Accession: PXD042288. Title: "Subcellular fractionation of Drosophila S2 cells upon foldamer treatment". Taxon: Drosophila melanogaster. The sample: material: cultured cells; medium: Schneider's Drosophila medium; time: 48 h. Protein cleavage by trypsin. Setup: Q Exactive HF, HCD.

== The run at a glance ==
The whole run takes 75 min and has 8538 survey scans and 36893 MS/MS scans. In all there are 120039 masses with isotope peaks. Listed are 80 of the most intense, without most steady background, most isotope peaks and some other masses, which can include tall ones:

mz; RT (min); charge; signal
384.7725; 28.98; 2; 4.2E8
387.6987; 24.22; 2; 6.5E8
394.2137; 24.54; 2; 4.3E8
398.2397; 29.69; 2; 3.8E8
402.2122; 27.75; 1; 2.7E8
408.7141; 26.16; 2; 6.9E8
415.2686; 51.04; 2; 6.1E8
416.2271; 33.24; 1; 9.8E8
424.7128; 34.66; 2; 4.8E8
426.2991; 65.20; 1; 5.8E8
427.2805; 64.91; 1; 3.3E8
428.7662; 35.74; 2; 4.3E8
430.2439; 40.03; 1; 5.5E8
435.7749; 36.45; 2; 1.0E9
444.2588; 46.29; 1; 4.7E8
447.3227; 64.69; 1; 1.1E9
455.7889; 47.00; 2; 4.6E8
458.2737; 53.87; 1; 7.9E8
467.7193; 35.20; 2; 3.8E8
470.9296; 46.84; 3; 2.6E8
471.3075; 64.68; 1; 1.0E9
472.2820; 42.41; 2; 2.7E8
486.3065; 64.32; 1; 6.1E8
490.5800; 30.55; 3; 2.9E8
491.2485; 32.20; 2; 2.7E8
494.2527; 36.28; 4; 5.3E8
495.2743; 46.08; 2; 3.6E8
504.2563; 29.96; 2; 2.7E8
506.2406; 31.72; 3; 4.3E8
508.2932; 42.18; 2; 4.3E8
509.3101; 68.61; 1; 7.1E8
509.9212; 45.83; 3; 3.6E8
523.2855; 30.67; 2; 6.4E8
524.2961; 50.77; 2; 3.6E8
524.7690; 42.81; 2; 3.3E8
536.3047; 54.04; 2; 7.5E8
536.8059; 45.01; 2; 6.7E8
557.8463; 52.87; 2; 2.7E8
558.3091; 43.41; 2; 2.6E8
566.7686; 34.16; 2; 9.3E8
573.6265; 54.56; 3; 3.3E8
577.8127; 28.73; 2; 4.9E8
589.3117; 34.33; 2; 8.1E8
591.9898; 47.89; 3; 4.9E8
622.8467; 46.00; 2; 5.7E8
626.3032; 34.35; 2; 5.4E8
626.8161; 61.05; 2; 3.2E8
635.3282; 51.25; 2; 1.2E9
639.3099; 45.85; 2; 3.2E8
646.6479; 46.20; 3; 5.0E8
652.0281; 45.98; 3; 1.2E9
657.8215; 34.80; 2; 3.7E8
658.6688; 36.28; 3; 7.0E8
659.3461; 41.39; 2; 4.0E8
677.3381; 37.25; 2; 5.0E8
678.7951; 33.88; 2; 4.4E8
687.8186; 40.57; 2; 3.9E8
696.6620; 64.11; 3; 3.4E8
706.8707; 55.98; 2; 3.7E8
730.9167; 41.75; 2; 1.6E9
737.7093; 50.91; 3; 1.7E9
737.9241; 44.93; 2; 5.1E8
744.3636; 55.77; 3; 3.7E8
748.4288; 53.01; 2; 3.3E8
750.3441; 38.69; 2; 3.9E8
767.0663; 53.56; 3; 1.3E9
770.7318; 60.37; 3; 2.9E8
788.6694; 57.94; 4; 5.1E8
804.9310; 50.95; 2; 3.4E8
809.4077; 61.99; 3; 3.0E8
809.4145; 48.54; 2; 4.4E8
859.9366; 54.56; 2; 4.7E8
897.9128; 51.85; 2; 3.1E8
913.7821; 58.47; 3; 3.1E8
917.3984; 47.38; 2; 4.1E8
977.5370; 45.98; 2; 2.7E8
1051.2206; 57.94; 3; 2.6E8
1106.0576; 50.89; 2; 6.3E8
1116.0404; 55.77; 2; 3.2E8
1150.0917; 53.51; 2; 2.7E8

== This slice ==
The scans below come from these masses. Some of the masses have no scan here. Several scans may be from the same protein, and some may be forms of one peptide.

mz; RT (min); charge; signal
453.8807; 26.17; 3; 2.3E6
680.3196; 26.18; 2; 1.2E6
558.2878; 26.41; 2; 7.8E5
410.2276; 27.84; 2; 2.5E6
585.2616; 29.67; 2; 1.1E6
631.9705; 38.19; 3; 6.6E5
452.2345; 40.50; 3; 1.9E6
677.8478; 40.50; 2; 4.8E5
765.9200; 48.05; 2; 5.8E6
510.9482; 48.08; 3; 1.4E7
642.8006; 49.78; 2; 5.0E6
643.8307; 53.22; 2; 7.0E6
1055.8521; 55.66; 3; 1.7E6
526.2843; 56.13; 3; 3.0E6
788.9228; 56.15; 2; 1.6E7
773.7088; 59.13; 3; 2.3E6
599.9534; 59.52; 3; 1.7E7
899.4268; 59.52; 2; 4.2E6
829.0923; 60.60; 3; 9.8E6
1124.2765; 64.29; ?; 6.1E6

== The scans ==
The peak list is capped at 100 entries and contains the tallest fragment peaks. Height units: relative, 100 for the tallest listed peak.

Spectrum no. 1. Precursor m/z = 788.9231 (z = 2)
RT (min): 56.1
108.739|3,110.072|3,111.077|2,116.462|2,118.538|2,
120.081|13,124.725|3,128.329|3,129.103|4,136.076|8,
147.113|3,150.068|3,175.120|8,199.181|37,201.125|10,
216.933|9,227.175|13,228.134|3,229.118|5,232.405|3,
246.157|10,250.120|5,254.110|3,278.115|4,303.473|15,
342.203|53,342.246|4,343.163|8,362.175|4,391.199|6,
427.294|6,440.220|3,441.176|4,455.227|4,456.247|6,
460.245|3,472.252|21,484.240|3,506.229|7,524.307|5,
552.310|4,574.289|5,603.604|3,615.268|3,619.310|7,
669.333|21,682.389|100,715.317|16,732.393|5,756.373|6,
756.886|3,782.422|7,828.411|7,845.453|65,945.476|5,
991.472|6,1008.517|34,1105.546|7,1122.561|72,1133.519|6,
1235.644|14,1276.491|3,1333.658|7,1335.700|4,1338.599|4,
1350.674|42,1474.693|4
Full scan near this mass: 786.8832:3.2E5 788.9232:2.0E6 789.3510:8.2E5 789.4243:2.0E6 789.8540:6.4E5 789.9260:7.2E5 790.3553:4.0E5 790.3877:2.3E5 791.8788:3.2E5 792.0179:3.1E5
Labelled peaks: y1 at 175.120 | y2 at 246.157 | y4 at 472.252 | y6 at 682.389 | y7 at 845.453 | y8 at 1008.517 | y9 at 1122.561 | y10 at 1235.644 | y11 at 1350.674 | b2 at 227.175 | b3 at 342.203 | b6 at 732.393 | y4-NH3 at 455.227 | a2 at 199.181 | ID-CO internal at 201.125 | IN internal at 228.134 | ID internal at 229.118 | NY-CO internal at 250.120 | NY internal at 278.115 | DIN internal at 343.163 | INY internal at 391.199 | NYY internal at 441.176 | IDIN internal at 456.247 | imm(Y) at 136.076
Leading candidate: IIDINYYPLPEAR
Confidence in the match: 99%

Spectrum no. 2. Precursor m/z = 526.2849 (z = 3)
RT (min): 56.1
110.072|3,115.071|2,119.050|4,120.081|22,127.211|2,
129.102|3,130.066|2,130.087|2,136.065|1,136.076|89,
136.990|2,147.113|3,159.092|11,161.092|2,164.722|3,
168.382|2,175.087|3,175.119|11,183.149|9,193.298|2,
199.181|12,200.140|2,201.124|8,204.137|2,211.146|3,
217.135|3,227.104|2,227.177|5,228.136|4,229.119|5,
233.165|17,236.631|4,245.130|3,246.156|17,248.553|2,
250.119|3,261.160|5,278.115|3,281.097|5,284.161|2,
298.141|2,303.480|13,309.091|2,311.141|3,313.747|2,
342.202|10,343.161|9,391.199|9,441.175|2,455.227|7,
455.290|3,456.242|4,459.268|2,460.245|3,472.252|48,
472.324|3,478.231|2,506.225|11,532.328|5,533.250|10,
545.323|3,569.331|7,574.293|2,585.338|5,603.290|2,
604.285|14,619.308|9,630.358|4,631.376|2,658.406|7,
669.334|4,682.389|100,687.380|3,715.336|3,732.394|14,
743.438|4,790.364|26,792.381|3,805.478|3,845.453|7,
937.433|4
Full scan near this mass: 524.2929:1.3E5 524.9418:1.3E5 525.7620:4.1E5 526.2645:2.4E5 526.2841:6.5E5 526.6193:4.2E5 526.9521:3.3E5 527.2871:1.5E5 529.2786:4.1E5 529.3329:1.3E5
Same neutral mass as scan 1, at another charge and at about the same time. Recurring here: scan 1's b2, b3, b6, y1, y2, y4, y6 and y7.
Labelled peaks: y1 at 175.119 | y2 at 246.156 | y4 at 472.252 | y4++ at 236.631 | y5 at 585.338 | y6 at 682.389 | y7 at 845.453 | b2 at 227.177 | b3 at 342.202 | b4 at 455.290 | b5 at 569.331 | b6 at 732.394 | y2-NH3++ at 115.071 | y4-NH3 at 455.227 | a2 at 199.181 | PL-CO internal at 183.149 | IN-CO internal at 200.140 | ID-CO internal at 201.124 | PL internal at 211.146 | PE internal at 227.104 | IN internal at 228.136 | ID internal at 229.119 | NY-CO internal at 250.119 | NY internal at 278.115 | PEA internal at 298.141 | DIN internal at 343.161 | INY internal at 391.199 | NYY internal at 441.175 | DINY internal at 506.225 | imm(Y) at 136.076
Leading candidate: IIDINYYPLPEAR
Confidence in the match: 99%

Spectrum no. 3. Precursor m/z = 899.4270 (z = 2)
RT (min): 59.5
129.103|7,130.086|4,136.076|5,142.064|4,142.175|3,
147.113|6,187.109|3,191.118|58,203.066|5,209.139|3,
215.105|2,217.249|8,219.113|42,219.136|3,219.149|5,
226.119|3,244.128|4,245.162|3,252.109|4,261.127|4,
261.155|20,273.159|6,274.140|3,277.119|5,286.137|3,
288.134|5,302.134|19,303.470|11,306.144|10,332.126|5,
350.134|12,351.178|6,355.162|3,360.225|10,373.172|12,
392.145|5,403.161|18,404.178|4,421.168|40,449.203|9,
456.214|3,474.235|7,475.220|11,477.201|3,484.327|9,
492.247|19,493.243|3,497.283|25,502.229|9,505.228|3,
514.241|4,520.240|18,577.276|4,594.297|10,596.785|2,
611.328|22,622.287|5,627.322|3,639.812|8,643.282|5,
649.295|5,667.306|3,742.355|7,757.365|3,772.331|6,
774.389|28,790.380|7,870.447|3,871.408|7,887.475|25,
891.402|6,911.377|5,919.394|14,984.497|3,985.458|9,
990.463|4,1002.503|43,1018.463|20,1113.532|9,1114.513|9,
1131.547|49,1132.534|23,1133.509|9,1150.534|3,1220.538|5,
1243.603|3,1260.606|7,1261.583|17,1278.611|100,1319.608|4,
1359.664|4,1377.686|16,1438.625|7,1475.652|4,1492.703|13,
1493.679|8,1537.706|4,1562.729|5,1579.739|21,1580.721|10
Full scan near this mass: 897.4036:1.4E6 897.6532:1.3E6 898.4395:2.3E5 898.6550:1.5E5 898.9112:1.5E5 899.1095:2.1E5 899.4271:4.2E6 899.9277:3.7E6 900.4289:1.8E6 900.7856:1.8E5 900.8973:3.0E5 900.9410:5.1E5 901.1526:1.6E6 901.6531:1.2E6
Labelled peaks: y1 at 147.113 | y2 at 261.155 | y3 at 360.225 | y4 at 497.283 | y5 at 611.328 | y6 at 774.389 | y7 at 887.475 | y8 at 1002.503 | y9 at 1131.547 | y10 at 1278.611 | y10++ at 639.812 | y11 at 1377.686 | y12 at 1492.703 | y13 at 1579.739 | y13++ at 790.380 | b2 at 219.113 | b3 at 306.144 | b4 at 421.168 | b5 at 520.240 | b6 at 667.306 | b8 at 911.377 | b12 at 1438.625 | b13 at 1537.706 | y1-H2O at 129.103 | y1-NH3 at 130.086 | y2-NH3 at 244.128 | y5-NH3 at 594.297 | y6-NH3 at 757.365 | y7-NH3 at 870.447 | y8-H2O at 984.497 | y8-NH3++ at 493.243 | y9-H2O at 1113.532 | y9-NH3 at 1114.513 | y10-H2O at 1260.606 | y10-NH3 at 1261.583 | y11-H2O at 1359.664 | y13-NH3 at 1562.729 | b3-H2O at 288.134 | b4-H2O at 403.161 | b5-H2O at 502.229 | b6-H2O at 649.295 | a2 at 191.118 | a5 at 492.247 | DV-CO internal at 187.109 | SD internal at 203.066 | DV internal at 215.105 | NH internal at 252.109 | FE internal at 277.119 | SDV internal at 302.134 | FSD-H2O internal at 332.126 | FSD internal at 350.134 | NHV internal at 351.178 | FED internal at 392.145 | FSDV internal at 449.203 | FEDL internal at 505.228 | YNHV internal at 514.241 | imm(Y) at 136.076
Leading candidate: AFSDVFEDLYNHVNK
Confidence in the match: 99%

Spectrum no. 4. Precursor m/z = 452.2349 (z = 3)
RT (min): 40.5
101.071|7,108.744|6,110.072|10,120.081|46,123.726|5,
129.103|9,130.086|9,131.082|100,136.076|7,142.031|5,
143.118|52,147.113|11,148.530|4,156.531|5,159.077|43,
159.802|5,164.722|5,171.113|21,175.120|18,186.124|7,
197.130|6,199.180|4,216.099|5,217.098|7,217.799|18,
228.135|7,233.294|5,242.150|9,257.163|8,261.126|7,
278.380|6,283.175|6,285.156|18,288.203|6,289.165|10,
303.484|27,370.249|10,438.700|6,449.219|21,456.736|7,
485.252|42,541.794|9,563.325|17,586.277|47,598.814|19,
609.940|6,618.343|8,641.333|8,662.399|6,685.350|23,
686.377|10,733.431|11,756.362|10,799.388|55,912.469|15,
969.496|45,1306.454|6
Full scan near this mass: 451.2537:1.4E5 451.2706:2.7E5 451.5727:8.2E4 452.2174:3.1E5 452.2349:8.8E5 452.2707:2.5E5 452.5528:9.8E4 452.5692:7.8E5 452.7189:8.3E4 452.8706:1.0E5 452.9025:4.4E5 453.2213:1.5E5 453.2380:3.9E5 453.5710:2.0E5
Labelled peaks: y1 at 175.120 | y2 at 288.203 | y3 at 449.219 | y4 at 586.277 | y5 at 685.350 | y6 at 799.388 | y7 at 912.469 | y7++ at 456.736 | y8 at 969.496 | y8++ at 485.252 | y9++ at 541.794 | y11++ at 598.814 | b2 at 159.077 | b3 at 216.099 | a2 at 131.082 | GI-CO internal at 143.118 | GI internal at 171.113 | LN internal at 228.135 | GLN internal at 285.156 | imm(H) at 110.072
Leading candidate: SAGGIGLNVHC[+58.0055]IR
Confidence in the match: 90%

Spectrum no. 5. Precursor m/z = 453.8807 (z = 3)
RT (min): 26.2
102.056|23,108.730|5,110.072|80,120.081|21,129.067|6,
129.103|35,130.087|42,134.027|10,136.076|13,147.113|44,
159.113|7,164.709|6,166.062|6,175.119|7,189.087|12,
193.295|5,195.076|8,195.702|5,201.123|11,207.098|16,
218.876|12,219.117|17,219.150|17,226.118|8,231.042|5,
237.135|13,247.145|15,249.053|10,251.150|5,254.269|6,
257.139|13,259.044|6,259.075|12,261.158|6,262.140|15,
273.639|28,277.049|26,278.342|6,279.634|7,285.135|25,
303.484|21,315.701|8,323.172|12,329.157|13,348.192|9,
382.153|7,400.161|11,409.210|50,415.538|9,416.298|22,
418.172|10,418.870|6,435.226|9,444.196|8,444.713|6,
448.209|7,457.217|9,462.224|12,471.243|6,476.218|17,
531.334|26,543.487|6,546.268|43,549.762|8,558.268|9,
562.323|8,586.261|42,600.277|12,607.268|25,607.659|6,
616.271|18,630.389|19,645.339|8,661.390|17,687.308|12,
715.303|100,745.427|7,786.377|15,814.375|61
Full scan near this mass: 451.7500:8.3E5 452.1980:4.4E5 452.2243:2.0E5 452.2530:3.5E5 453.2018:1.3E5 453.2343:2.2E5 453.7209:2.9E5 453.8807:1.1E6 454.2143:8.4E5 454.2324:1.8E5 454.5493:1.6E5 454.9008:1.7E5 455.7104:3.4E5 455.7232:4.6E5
Labelled peaks: y1 at 147.113 | y2 at 262.140 | y3 at 409.210 | y4 at 546.268 | y4++ at 273.639 | y5 at 645.339 | y5++ at 323.172 | y10+++ at 415.538 | b3 at 329.157 | b4 at 457.217 | b5 at 586.261 | b6 at 715.303 | b7 at 814.375 | b8++ at 476.218 | b10++ at 607.268 | y1-H2O at 129.103 | y1-NH3 at 130.087 | a5 at 558.268 | a6 at 687.308 | a7 at 786.377 | p-NH3+++ at 448.209 | VH internal at 237.135 | HF-CO internal at 257.139 | HF internal at 285.135 | HFD internal at 400.161 | imm(E) at 102.056 | imm(H) at 110.072 | imm(F) at 120.081
Leading candidate: DGRQEEVHFDK
Confidence in the match: 99%

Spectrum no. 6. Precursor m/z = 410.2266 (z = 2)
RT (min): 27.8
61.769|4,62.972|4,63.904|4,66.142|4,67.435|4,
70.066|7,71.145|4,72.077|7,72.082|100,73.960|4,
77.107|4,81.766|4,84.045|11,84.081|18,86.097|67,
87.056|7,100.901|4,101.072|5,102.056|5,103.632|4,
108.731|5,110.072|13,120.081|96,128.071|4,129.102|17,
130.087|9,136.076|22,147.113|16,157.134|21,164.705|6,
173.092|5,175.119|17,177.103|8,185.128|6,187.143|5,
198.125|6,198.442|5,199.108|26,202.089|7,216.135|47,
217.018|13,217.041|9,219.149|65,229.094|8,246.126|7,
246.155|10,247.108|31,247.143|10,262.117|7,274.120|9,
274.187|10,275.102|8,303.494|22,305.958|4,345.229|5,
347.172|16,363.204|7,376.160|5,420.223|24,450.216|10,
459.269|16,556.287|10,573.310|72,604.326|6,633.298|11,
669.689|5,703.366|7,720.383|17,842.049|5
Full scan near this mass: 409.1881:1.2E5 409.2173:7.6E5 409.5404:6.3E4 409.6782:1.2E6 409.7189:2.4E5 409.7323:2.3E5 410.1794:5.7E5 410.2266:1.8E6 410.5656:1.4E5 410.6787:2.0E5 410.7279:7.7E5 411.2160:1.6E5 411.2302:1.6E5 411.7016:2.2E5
Labelled peaks: y1 at 175.119 | y2 at 246.155 | y3 at 345.229 | y4 at 459.269 | y5 at 573.310 | y6 at 720.383 | b2 at 247.143 | y6-NH3 at 703.366 | b5-H2O at 556.287 | a2 at 219.149 | NN internal at 229.094 | FN internal at 262.117 | FNN internal at 376.160 | imm(V) at 72.082 | imm(N) at 87.056 | imm(F) at 120.081
Leading candidate: VFNNVAR
Confidence in the match: 99%

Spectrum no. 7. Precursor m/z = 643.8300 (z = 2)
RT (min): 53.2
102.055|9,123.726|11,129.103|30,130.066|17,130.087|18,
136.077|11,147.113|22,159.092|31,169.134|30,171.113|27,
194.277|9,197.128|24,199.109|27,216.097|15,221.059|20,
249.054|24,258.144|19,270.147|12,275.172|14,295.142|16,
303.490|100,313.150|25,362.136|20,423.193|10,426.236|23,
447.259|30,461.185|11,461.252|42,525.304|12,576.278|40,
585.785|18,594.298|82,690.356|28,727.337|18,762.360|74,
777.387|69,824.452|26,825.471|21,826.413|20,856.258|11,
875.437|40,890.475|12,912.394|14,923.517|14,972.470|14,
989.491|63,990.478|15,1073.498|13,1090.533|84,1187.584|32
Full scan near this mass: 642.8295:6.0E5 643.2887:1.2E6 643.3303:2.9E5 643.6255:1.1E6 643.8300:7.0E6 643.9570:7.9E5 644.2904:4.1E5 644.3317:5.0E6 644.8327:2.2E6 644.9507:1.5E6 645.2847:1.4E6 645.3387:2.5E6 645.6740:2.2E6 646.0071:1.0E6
Labelled peaks: y1 at 147.113 | y2 at 275.172 | y3 at 461.252 | y4 at 576.278 | y5 at 762.360 | y6 at 875.437 | y7 at 989.491 | y8 at 1090.533 | y9 at 1187.584 | y9++ at 594.298 | b2 at 197.128 | b5 at 525.304 | b7 at 826.413 | y1-H2O at 129.103 | y1-NH3 at 130.087 | y2-NH3 at 258.144 | y7-NH3 at 972.470 | y8-NH3 at 1073.498 | y9-NH3++ at 585.785 | a2 at 169.134 | PT-CO internal at 171.113 | PT internal at 199.109 | TN internal at 216.097 | PTN-H2O internal at 295.142 | PTN internal at 313.150 | PTNL internal at 426.236 | imm(W) at 159.092
Leading candidate: VPTNLWDWQK
Confidence in the match: 99%

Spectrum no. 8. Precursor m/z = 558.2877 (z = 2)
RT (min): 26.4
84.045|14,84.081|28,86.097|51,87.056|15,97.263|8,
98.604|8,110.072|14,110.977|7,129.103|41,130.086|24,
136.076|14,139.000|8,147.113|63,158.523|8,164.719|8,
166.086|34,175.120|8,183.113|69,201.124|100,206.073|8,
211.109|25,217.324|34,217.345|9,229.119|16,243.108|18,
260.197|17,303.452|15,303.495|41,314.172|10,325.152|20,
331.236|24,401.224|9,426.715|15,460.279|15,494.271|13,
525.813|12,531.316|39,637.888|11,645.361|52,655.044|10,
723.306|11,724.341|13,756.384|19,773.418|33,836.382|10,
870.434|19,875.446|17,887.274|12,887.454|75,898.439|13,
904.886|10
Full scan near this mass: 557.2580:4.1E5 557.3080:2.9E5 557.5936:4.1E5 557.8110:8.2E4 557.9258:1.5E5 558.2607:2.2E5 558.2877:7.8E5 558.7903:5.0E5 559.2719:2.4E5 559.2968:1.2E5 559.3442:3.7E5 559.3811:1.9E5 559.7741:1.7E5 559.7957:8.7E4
Labelled peaks: y1 at 147.113 | y2 at 260.197 | y3 at 331.236 | y4 at 460.279 | y5 at 531.316 | y6 at 645.361 | y7 at 773.418 | y8 at 887.454 | b2 at 229.119 | y1-H2O at 129.103 | y1-NH3 at 130.086 | y7-NH3 at 756.384 | y8-NH3 at 870.434 | b2-H2O at 211.109 | b3-H2O at 325.152 | a2 at 201.124 | NQ internal at 243.108 | EAL internal at 314.172 | imm(E-H2O) at 84.045 | imm(K-NH3) at 84.081 | imm(L/I) at 86.097 | imm(N) at 87.056
Leading candidate: EVNQNAEALK
Confidence in the match: 99%

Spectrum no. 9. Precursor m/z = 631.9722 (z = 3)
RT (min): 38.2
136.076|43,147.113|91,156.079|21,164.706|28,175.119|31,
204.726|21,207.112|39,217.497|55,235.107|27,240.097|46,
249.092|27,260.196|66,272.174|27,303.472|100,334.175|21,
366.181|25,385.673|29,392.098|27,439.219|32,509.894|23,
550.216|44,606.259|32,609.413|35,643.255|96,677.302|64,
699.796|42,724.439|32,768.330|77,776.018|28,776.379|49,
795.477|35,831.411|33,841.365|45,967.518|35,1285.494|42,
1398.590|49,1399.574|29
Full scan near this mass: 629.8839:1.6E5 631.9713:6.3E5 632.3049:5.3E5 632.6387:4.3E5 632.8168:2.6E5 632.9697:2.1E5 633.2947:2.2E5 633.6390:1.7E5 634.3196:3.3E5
Labelled peaks: y1 at 147.113 | y5 at 609.413 | y6 at 724.439 | b10 at 1285.494 | b12++ at 768.330 | DHI internal at 366.181 | imm(Y) at 136.076
Leading candidate: YWADDEVQYDHILVK
Confidence in the match: 50%
Could also be: something else, 50%

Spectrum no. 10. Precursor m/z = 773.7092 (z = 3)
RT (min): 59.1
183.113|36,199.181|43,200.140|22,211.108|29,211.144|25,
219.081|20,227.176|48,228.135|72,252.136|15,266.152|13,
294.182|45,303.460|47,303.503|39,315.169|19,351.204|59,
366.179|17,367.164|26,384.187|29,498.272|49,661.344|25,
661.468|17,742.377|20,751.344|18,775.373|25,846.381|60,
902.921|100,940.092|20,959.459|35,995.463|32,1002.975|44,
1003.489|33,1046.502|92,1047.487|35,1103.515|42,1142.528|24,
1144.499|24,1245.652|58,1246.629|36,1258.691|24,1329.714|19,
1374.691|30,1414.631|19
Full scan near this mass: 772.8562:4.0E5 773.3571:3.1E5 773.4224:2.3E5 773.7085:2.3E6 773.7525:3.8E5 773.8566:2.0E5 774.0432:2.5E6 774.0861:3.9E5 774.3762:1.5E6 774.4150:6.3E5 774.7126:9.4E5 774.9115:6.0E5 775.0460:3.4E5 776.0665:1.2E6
Labelled peaks: y2 at 294.182 | y3 at 351.204 | y4 at 498.272 | y5 at 661.344 | y6 at 775.373 | y8 at 995.463 | y9 at 1142.528 | y13++ at 846.381 | y14++ at 902.921 | y15++ at 959.459 | y16++ at 1002.975 | y17++ at 1046.502 | y18++ at 1103.515 | b2 at 228.135 | b3 at 315.169 | b2-NH3 at 211.108 | b4-H2O at 384.187 | a2 at 200.140 | II-CO internal at 199.181 | II internal at 227.176
Leading candidate: LNSSIIYDRDFGYNYFGFK
Confidence in the match: 99%

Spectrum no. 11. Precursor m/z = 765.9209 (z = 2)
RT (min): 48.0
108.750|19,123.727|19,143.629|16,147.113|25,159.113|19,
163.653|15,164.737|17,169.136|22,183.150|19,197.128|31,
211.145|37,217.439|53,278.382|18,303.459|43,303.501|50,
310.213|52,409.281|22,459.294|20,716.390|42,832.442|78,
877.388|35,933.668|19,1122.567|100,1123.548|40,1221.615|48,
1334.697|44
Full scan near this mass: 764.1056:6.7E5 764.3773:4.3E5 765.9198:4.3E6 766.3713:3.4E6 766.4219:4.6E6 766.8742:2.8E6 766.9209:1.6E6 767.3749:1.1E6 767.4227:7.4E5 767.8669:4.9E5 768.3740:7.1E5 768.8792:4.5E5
Labelled peaks: y1 at 147.113 | y4 at 459.294 | y9 at 1122.567 | y10 at 1221.615 | y11 at 1334.697 | y12++ at 716.390 | b2 at 197.128 | b3 at 310.213 | b4 at 409.281 | a2 at 169.136 | PL-CO internal at 183.150 | PL internal at 211.145
Leading candidate: VPLVSEFHYNVVK
Confidence in the match: 99%

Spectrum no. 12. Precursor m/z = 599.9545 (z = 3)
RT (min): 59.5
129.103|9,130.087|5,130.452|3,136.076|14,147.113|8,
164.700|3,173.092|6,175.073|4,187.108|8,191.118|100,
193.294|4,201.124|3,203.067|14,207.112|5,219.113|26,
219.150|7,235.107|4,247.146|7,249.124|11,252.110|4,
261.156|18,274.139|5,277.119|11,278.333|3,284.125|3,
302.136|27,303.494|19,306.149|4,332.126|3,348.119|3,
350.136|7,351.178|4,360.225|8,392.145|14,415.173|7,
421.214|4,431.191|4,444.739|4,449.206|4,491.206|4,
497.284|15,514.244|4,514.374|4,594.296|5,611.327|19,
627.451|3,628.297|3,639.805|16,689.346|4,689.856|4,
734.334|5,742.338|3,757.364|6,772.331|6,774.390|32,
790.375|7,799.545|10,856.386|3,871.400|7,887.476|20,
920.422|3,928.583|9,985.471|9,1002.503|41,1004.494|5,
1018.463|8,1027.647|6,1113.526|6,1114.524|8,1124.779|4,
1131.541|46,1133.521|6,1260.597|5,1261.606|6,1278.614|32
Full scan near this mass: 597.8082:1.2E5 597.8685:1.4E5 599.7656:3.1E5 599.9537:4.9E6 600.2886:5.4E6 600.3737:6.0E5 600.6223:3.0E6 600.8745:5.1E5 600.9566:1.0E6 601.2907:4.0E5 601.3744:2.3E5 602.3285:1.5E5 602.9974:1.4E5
The same neutral mass as scan 3, at another charge and at about the same time. Recurring here: that scan's y5, y6, y7, y8, y9, y10, y10++ and y13++.
Labelled peaks: y1 at 147.113 | y2 at 261.156 | y3 at 360.225 | y4 at 497.284 | y5 at 611.327 | y6 at 774.390 | y7 at 887.476 | y8 at 1002.503 | y9 at 1131.541 | y10 at 1278.614 | y10++ at 639.805 | y11++ at 689.346 | y13++ at 790.375 | b2 at 219.113 | b3 at 306.149 | y1-H2O at 129.103 | y1-NH3 at 130.087 | y5-NH3 at 594.296 | y6-NH3 at 757.364 | y8-NH3 at 985.471 | y9-H2O at 1113.526 | y9-NH3 at 1114.524 | y10-H2O at 1260.597 | a2 at 191.118 | SD-CO internal at 175.073 | SD internal at 203.067 | FS-CO internal at 207.112 | VF-CO internal at 219.150 | FS internal at 235.107 | VF internal at 247.146 | FE-CO internal at 249.124 | NH internal at 252.110 | FE internal at 277.119 | SDV-H2O internal at 284.125 | SDV internal at 302.136 | FSD-H2O internal at 332.126 | FSD internal at 350.136 | NHV internal at 351.178 | FED internal at 392.145 | YNH internal at 415.173 | FSDV internal at 449.206 | YNHV internal at 514.244 | imm(Y) at 136.076 | y10-H2O isotope at 1261.606
Leading candidate: AFSDVFEDLYNHVNK
Confidence in the match: 99%
Likely interfering peptide: TAVETAILLLR (2+, m/z 600.37): b2 at 173.092 | y4 at 514.374 | y7 at 799.545 | y8 at 928.583 | y9 at 1027.647

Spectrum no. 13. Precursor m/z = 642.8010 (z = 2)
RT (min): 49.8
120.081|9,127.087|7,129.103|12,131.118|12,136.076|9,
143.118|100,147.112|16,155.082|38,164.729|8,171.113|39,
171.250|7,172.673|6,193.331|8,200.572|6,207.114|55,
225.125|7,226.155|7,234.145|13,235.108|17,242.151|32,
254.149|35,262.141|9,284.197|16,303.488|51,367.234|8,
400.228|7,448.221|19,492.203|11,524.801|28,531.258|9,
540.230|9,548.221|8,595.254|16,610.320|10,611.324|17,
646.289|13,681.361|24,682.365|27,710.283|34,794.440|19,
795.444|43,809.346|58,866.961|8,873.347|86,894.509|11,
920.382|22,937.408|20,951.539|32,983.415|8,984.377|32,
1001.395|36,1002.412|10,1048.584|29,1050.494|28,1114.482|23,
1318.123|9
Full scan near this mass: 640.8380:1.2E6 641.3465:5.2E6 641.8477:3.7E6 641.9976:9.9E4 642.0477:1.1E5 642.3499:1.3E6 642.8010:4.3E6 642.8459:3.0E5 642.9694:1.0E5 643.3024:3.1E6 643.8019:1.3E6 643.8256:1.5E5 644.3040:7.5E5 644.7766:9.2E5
Labelled peaks: y1 at 147.112 | y2 at 262.141 | y3 at 448.221 | y4 at 595.254 | y5 at 710.283 | y6 at 873.347 | y7 at 1001.395 | y8 at 1114.482 | b2 at 171.113 | b3 at 284.197 | y1-H2O at 129.103 | y4-CH4SO at 531.258 | y6-CH4SO at 809.346 | y7-CH4SO at 937.408 | y7-NH3 at 984.377 | y7-H2O++ at 492.203 | y8-CH4SO at 1050.494 | a2 at 143.118 | imm(Y) at 136.076
Leading candidate: GILQYDM(ox)WDK
Confidence in the match: 99%

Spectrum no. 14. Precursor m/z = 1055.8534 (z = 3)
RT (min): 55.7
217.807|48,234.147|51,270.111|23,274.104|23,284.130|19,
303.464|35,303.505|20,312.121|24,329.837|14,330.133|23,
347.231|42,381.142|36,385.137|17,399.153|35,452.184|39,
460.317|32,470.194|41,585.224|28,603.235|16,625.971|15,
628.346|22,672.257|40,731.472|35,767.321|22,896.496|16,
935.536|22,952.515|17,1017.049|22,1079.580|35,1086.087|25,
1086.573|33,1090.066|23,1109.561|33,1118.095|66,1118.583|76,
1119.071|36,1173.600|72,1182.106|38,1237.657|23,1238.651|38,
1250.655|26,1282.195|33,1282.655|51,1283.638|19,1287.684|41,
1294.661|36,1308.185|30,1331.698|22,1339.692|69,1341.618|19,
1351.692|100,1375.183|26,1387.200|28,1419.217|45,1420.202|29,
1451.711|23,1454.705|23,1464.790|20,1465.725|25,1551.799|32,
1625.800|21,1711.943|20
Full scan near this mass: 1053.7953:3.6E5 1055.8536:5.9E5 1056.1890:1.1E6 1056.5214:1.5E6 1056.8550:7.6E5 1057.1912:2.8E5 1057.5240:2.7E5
Labelled peaks: no ion series assigned
Leading candidate: no reliable match

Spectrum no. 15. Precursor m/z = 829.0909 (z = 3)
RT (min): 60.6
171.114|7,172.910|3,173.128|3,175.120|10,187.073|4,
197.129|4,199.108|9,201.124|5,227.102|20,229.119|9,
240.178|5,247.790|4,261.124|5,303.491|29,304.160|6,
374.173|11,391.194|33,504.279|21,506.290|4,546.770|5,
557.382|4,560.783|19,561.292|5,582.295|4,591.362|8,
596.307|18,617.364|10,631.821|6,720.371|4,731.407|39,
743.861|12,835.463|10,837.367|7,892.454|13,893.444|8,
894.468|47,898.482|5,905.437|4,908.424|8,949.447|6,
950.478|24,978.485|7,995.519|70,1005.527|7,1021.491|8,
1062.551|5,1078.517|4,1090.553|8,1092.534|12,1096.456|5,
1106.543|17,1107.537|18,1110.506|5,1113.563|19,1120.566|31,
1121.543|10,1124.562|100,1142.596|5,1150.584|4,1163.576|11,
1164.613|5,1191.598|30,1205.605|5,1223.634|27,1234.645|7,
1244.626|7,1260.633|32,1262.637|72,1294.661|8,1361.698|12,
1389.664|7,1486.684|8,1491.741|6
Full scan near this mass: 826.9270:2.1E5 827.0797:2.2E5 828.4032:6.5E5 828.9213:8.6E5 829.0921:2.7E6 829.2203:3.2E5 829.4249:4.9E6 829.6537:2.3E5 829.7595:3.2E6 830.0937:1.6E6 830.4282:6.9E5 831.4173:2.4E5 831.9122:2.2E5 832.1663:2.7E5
Labelled peaks: y1 at 175.120 | y2 at 304.160 | y3 at 391.194 | y4 at 504.279 | y5 at 617.364 | y6 at 731.407 | y7 at 894.468 | y8 at 995.519 | y9 at 1124.562 | y10 at 1223.634 | y11 at 1294.661 | b2 at 171.114 | b6 at 591.362 | b9 at 892.454 | b10 at 1005.527 | b11 at 1120.566 | b11++ at 560.783 | b12 at 1191.598 | b12++ at 596.307 | b13 at 1262.637 | b13++ at 631.821 | b14 at 1361.698 | y3-NH3 at 374.173 | y8-NH3 at 978.485 | y9-H2O at 1106.543 | y9-NH3 at 1107.537 | y10-H2O at 1205.605 | y20-H2O++ at 1092.534 | b13-H2O at 1244.626 | a13 at 1234.645 | LS-CO internal at 173.128 | GE internal at 187.073 | LS internal at 201.124 | DI internal at 229.119
Leading candidate: VAIGIHGEDIDAAVETYNLLSER
Confidence in the match: 99%

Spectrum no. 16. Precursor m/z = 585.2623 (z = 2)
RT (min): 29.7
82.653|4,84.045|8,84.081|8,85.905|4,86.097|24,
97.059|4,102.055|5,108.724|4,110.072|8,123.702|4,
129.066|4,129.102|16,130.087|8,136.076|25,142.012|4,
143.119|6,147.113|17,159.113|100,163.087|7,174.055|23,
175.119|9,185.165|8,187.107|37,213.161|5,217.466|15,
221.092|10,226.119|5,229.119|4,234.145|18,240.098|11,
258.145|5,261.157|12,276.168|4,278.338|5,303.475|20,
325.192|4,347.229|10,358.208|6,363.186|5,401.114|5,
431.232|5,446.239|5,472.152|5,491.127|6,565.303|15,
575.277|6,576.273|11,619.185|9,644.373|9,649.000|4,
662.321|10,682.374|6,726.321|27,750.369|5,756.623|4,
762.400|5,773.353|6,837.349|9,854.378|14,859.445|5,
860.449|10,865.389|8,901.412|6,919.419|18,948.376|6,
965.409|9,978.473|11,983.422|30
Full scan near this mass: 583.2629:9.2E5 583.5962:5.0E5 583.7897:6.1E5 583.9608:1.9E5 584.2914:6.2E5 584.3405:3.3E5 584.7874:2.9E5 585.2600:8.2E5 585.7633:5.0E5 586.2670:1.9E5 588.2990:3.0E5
Labelled peaks: y1 at 147.113 | y2 at 234.145 | y3 at 347.229 | y5 at 565.303 | y6 at 726.321 | y7 at 854.378 | y8 at 983.422 | b2 at 187.107 | y1-H2O at 129.102 | y1-NH3 at 130.087 | y6-CH4SO at 662.321 | y7-NH3 at 837.349 | y8-CH4SO at 919.419 | y8-H2O at 965.409 | a2 at 159.113 | VE internal at 229.119 | imm(E-H2O) at 84.045 | imm(K-NH3) at 84.081 | imm(L/I) at 86.097 | imm(E) at 102.055
Leading candidate: SVEQC[+58.0055]AM[+15.9949]ISK
Confidence in the match: 90%

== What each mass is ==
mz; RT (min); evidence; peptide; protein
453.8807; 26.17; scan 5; DGRQEEVHFDK; RnrL
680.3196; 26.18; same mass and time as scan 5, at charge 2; DGRQEEVHFDK; RnrL
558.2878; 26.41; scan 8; EVNQNAEALK; Vha100-1
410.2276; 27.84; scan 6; VFNNVAR; RnrL
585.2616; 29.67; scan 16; SVEQC[+58.0055]AM[+15.9949]ISK; RnrL
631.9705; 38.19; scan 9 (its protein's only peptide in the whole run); YWADDEVQYDHILVK (uncertain); Ptp69D, if the peptide is right (rests on one peptide)
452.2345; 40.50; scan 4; SAGGIGLNVHC[+58.0055]IR; RnrL
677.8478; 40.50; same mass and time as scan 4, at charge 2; SAGGIGLNVHC[+58.0055]IR; RnrL
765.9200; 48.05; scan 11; VPLVSEFHYNVVK; RnrL
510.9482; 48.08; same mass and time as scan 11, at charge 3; VPLVSEFHYNVVK; RnrL
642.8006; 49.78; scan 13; GILQYDM(ox)WDK; RnrL
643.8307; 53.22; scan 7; VPTNLWDWQK; RnrL
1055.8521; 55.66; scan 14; no label; -
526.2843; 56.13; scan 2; IIDINYYPLPEAR; RnrL
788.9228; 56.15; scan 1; IIDINYYPLPEAR; RnrL
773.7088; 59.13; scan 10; LNSSIIYDRDFGYNYFGFK; RnrL
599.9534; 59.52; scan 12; AFSDVFEDLYNHVNK; RnrL
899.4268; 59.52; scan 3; AFSDVFEDLYNHVNK; RnrL
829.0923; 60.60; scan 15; VAIGIHGEDIDAAVETYNLLSER; RnrL
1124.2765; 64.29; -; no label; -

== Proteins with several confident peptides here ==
- Scans 1, 2, 3, 4, 5, 6, 7, 10, 11, 12, 13, 15 and 16: 11 peptides of Ribonucleoside-diphosphate reductase large subunit (RnrL, P48591). These scans cover residues 18-28, 104-118, 124-136, 142-160, 185-207, 245-267, 289-295, 491-503 and 575-594 of its 812 residues.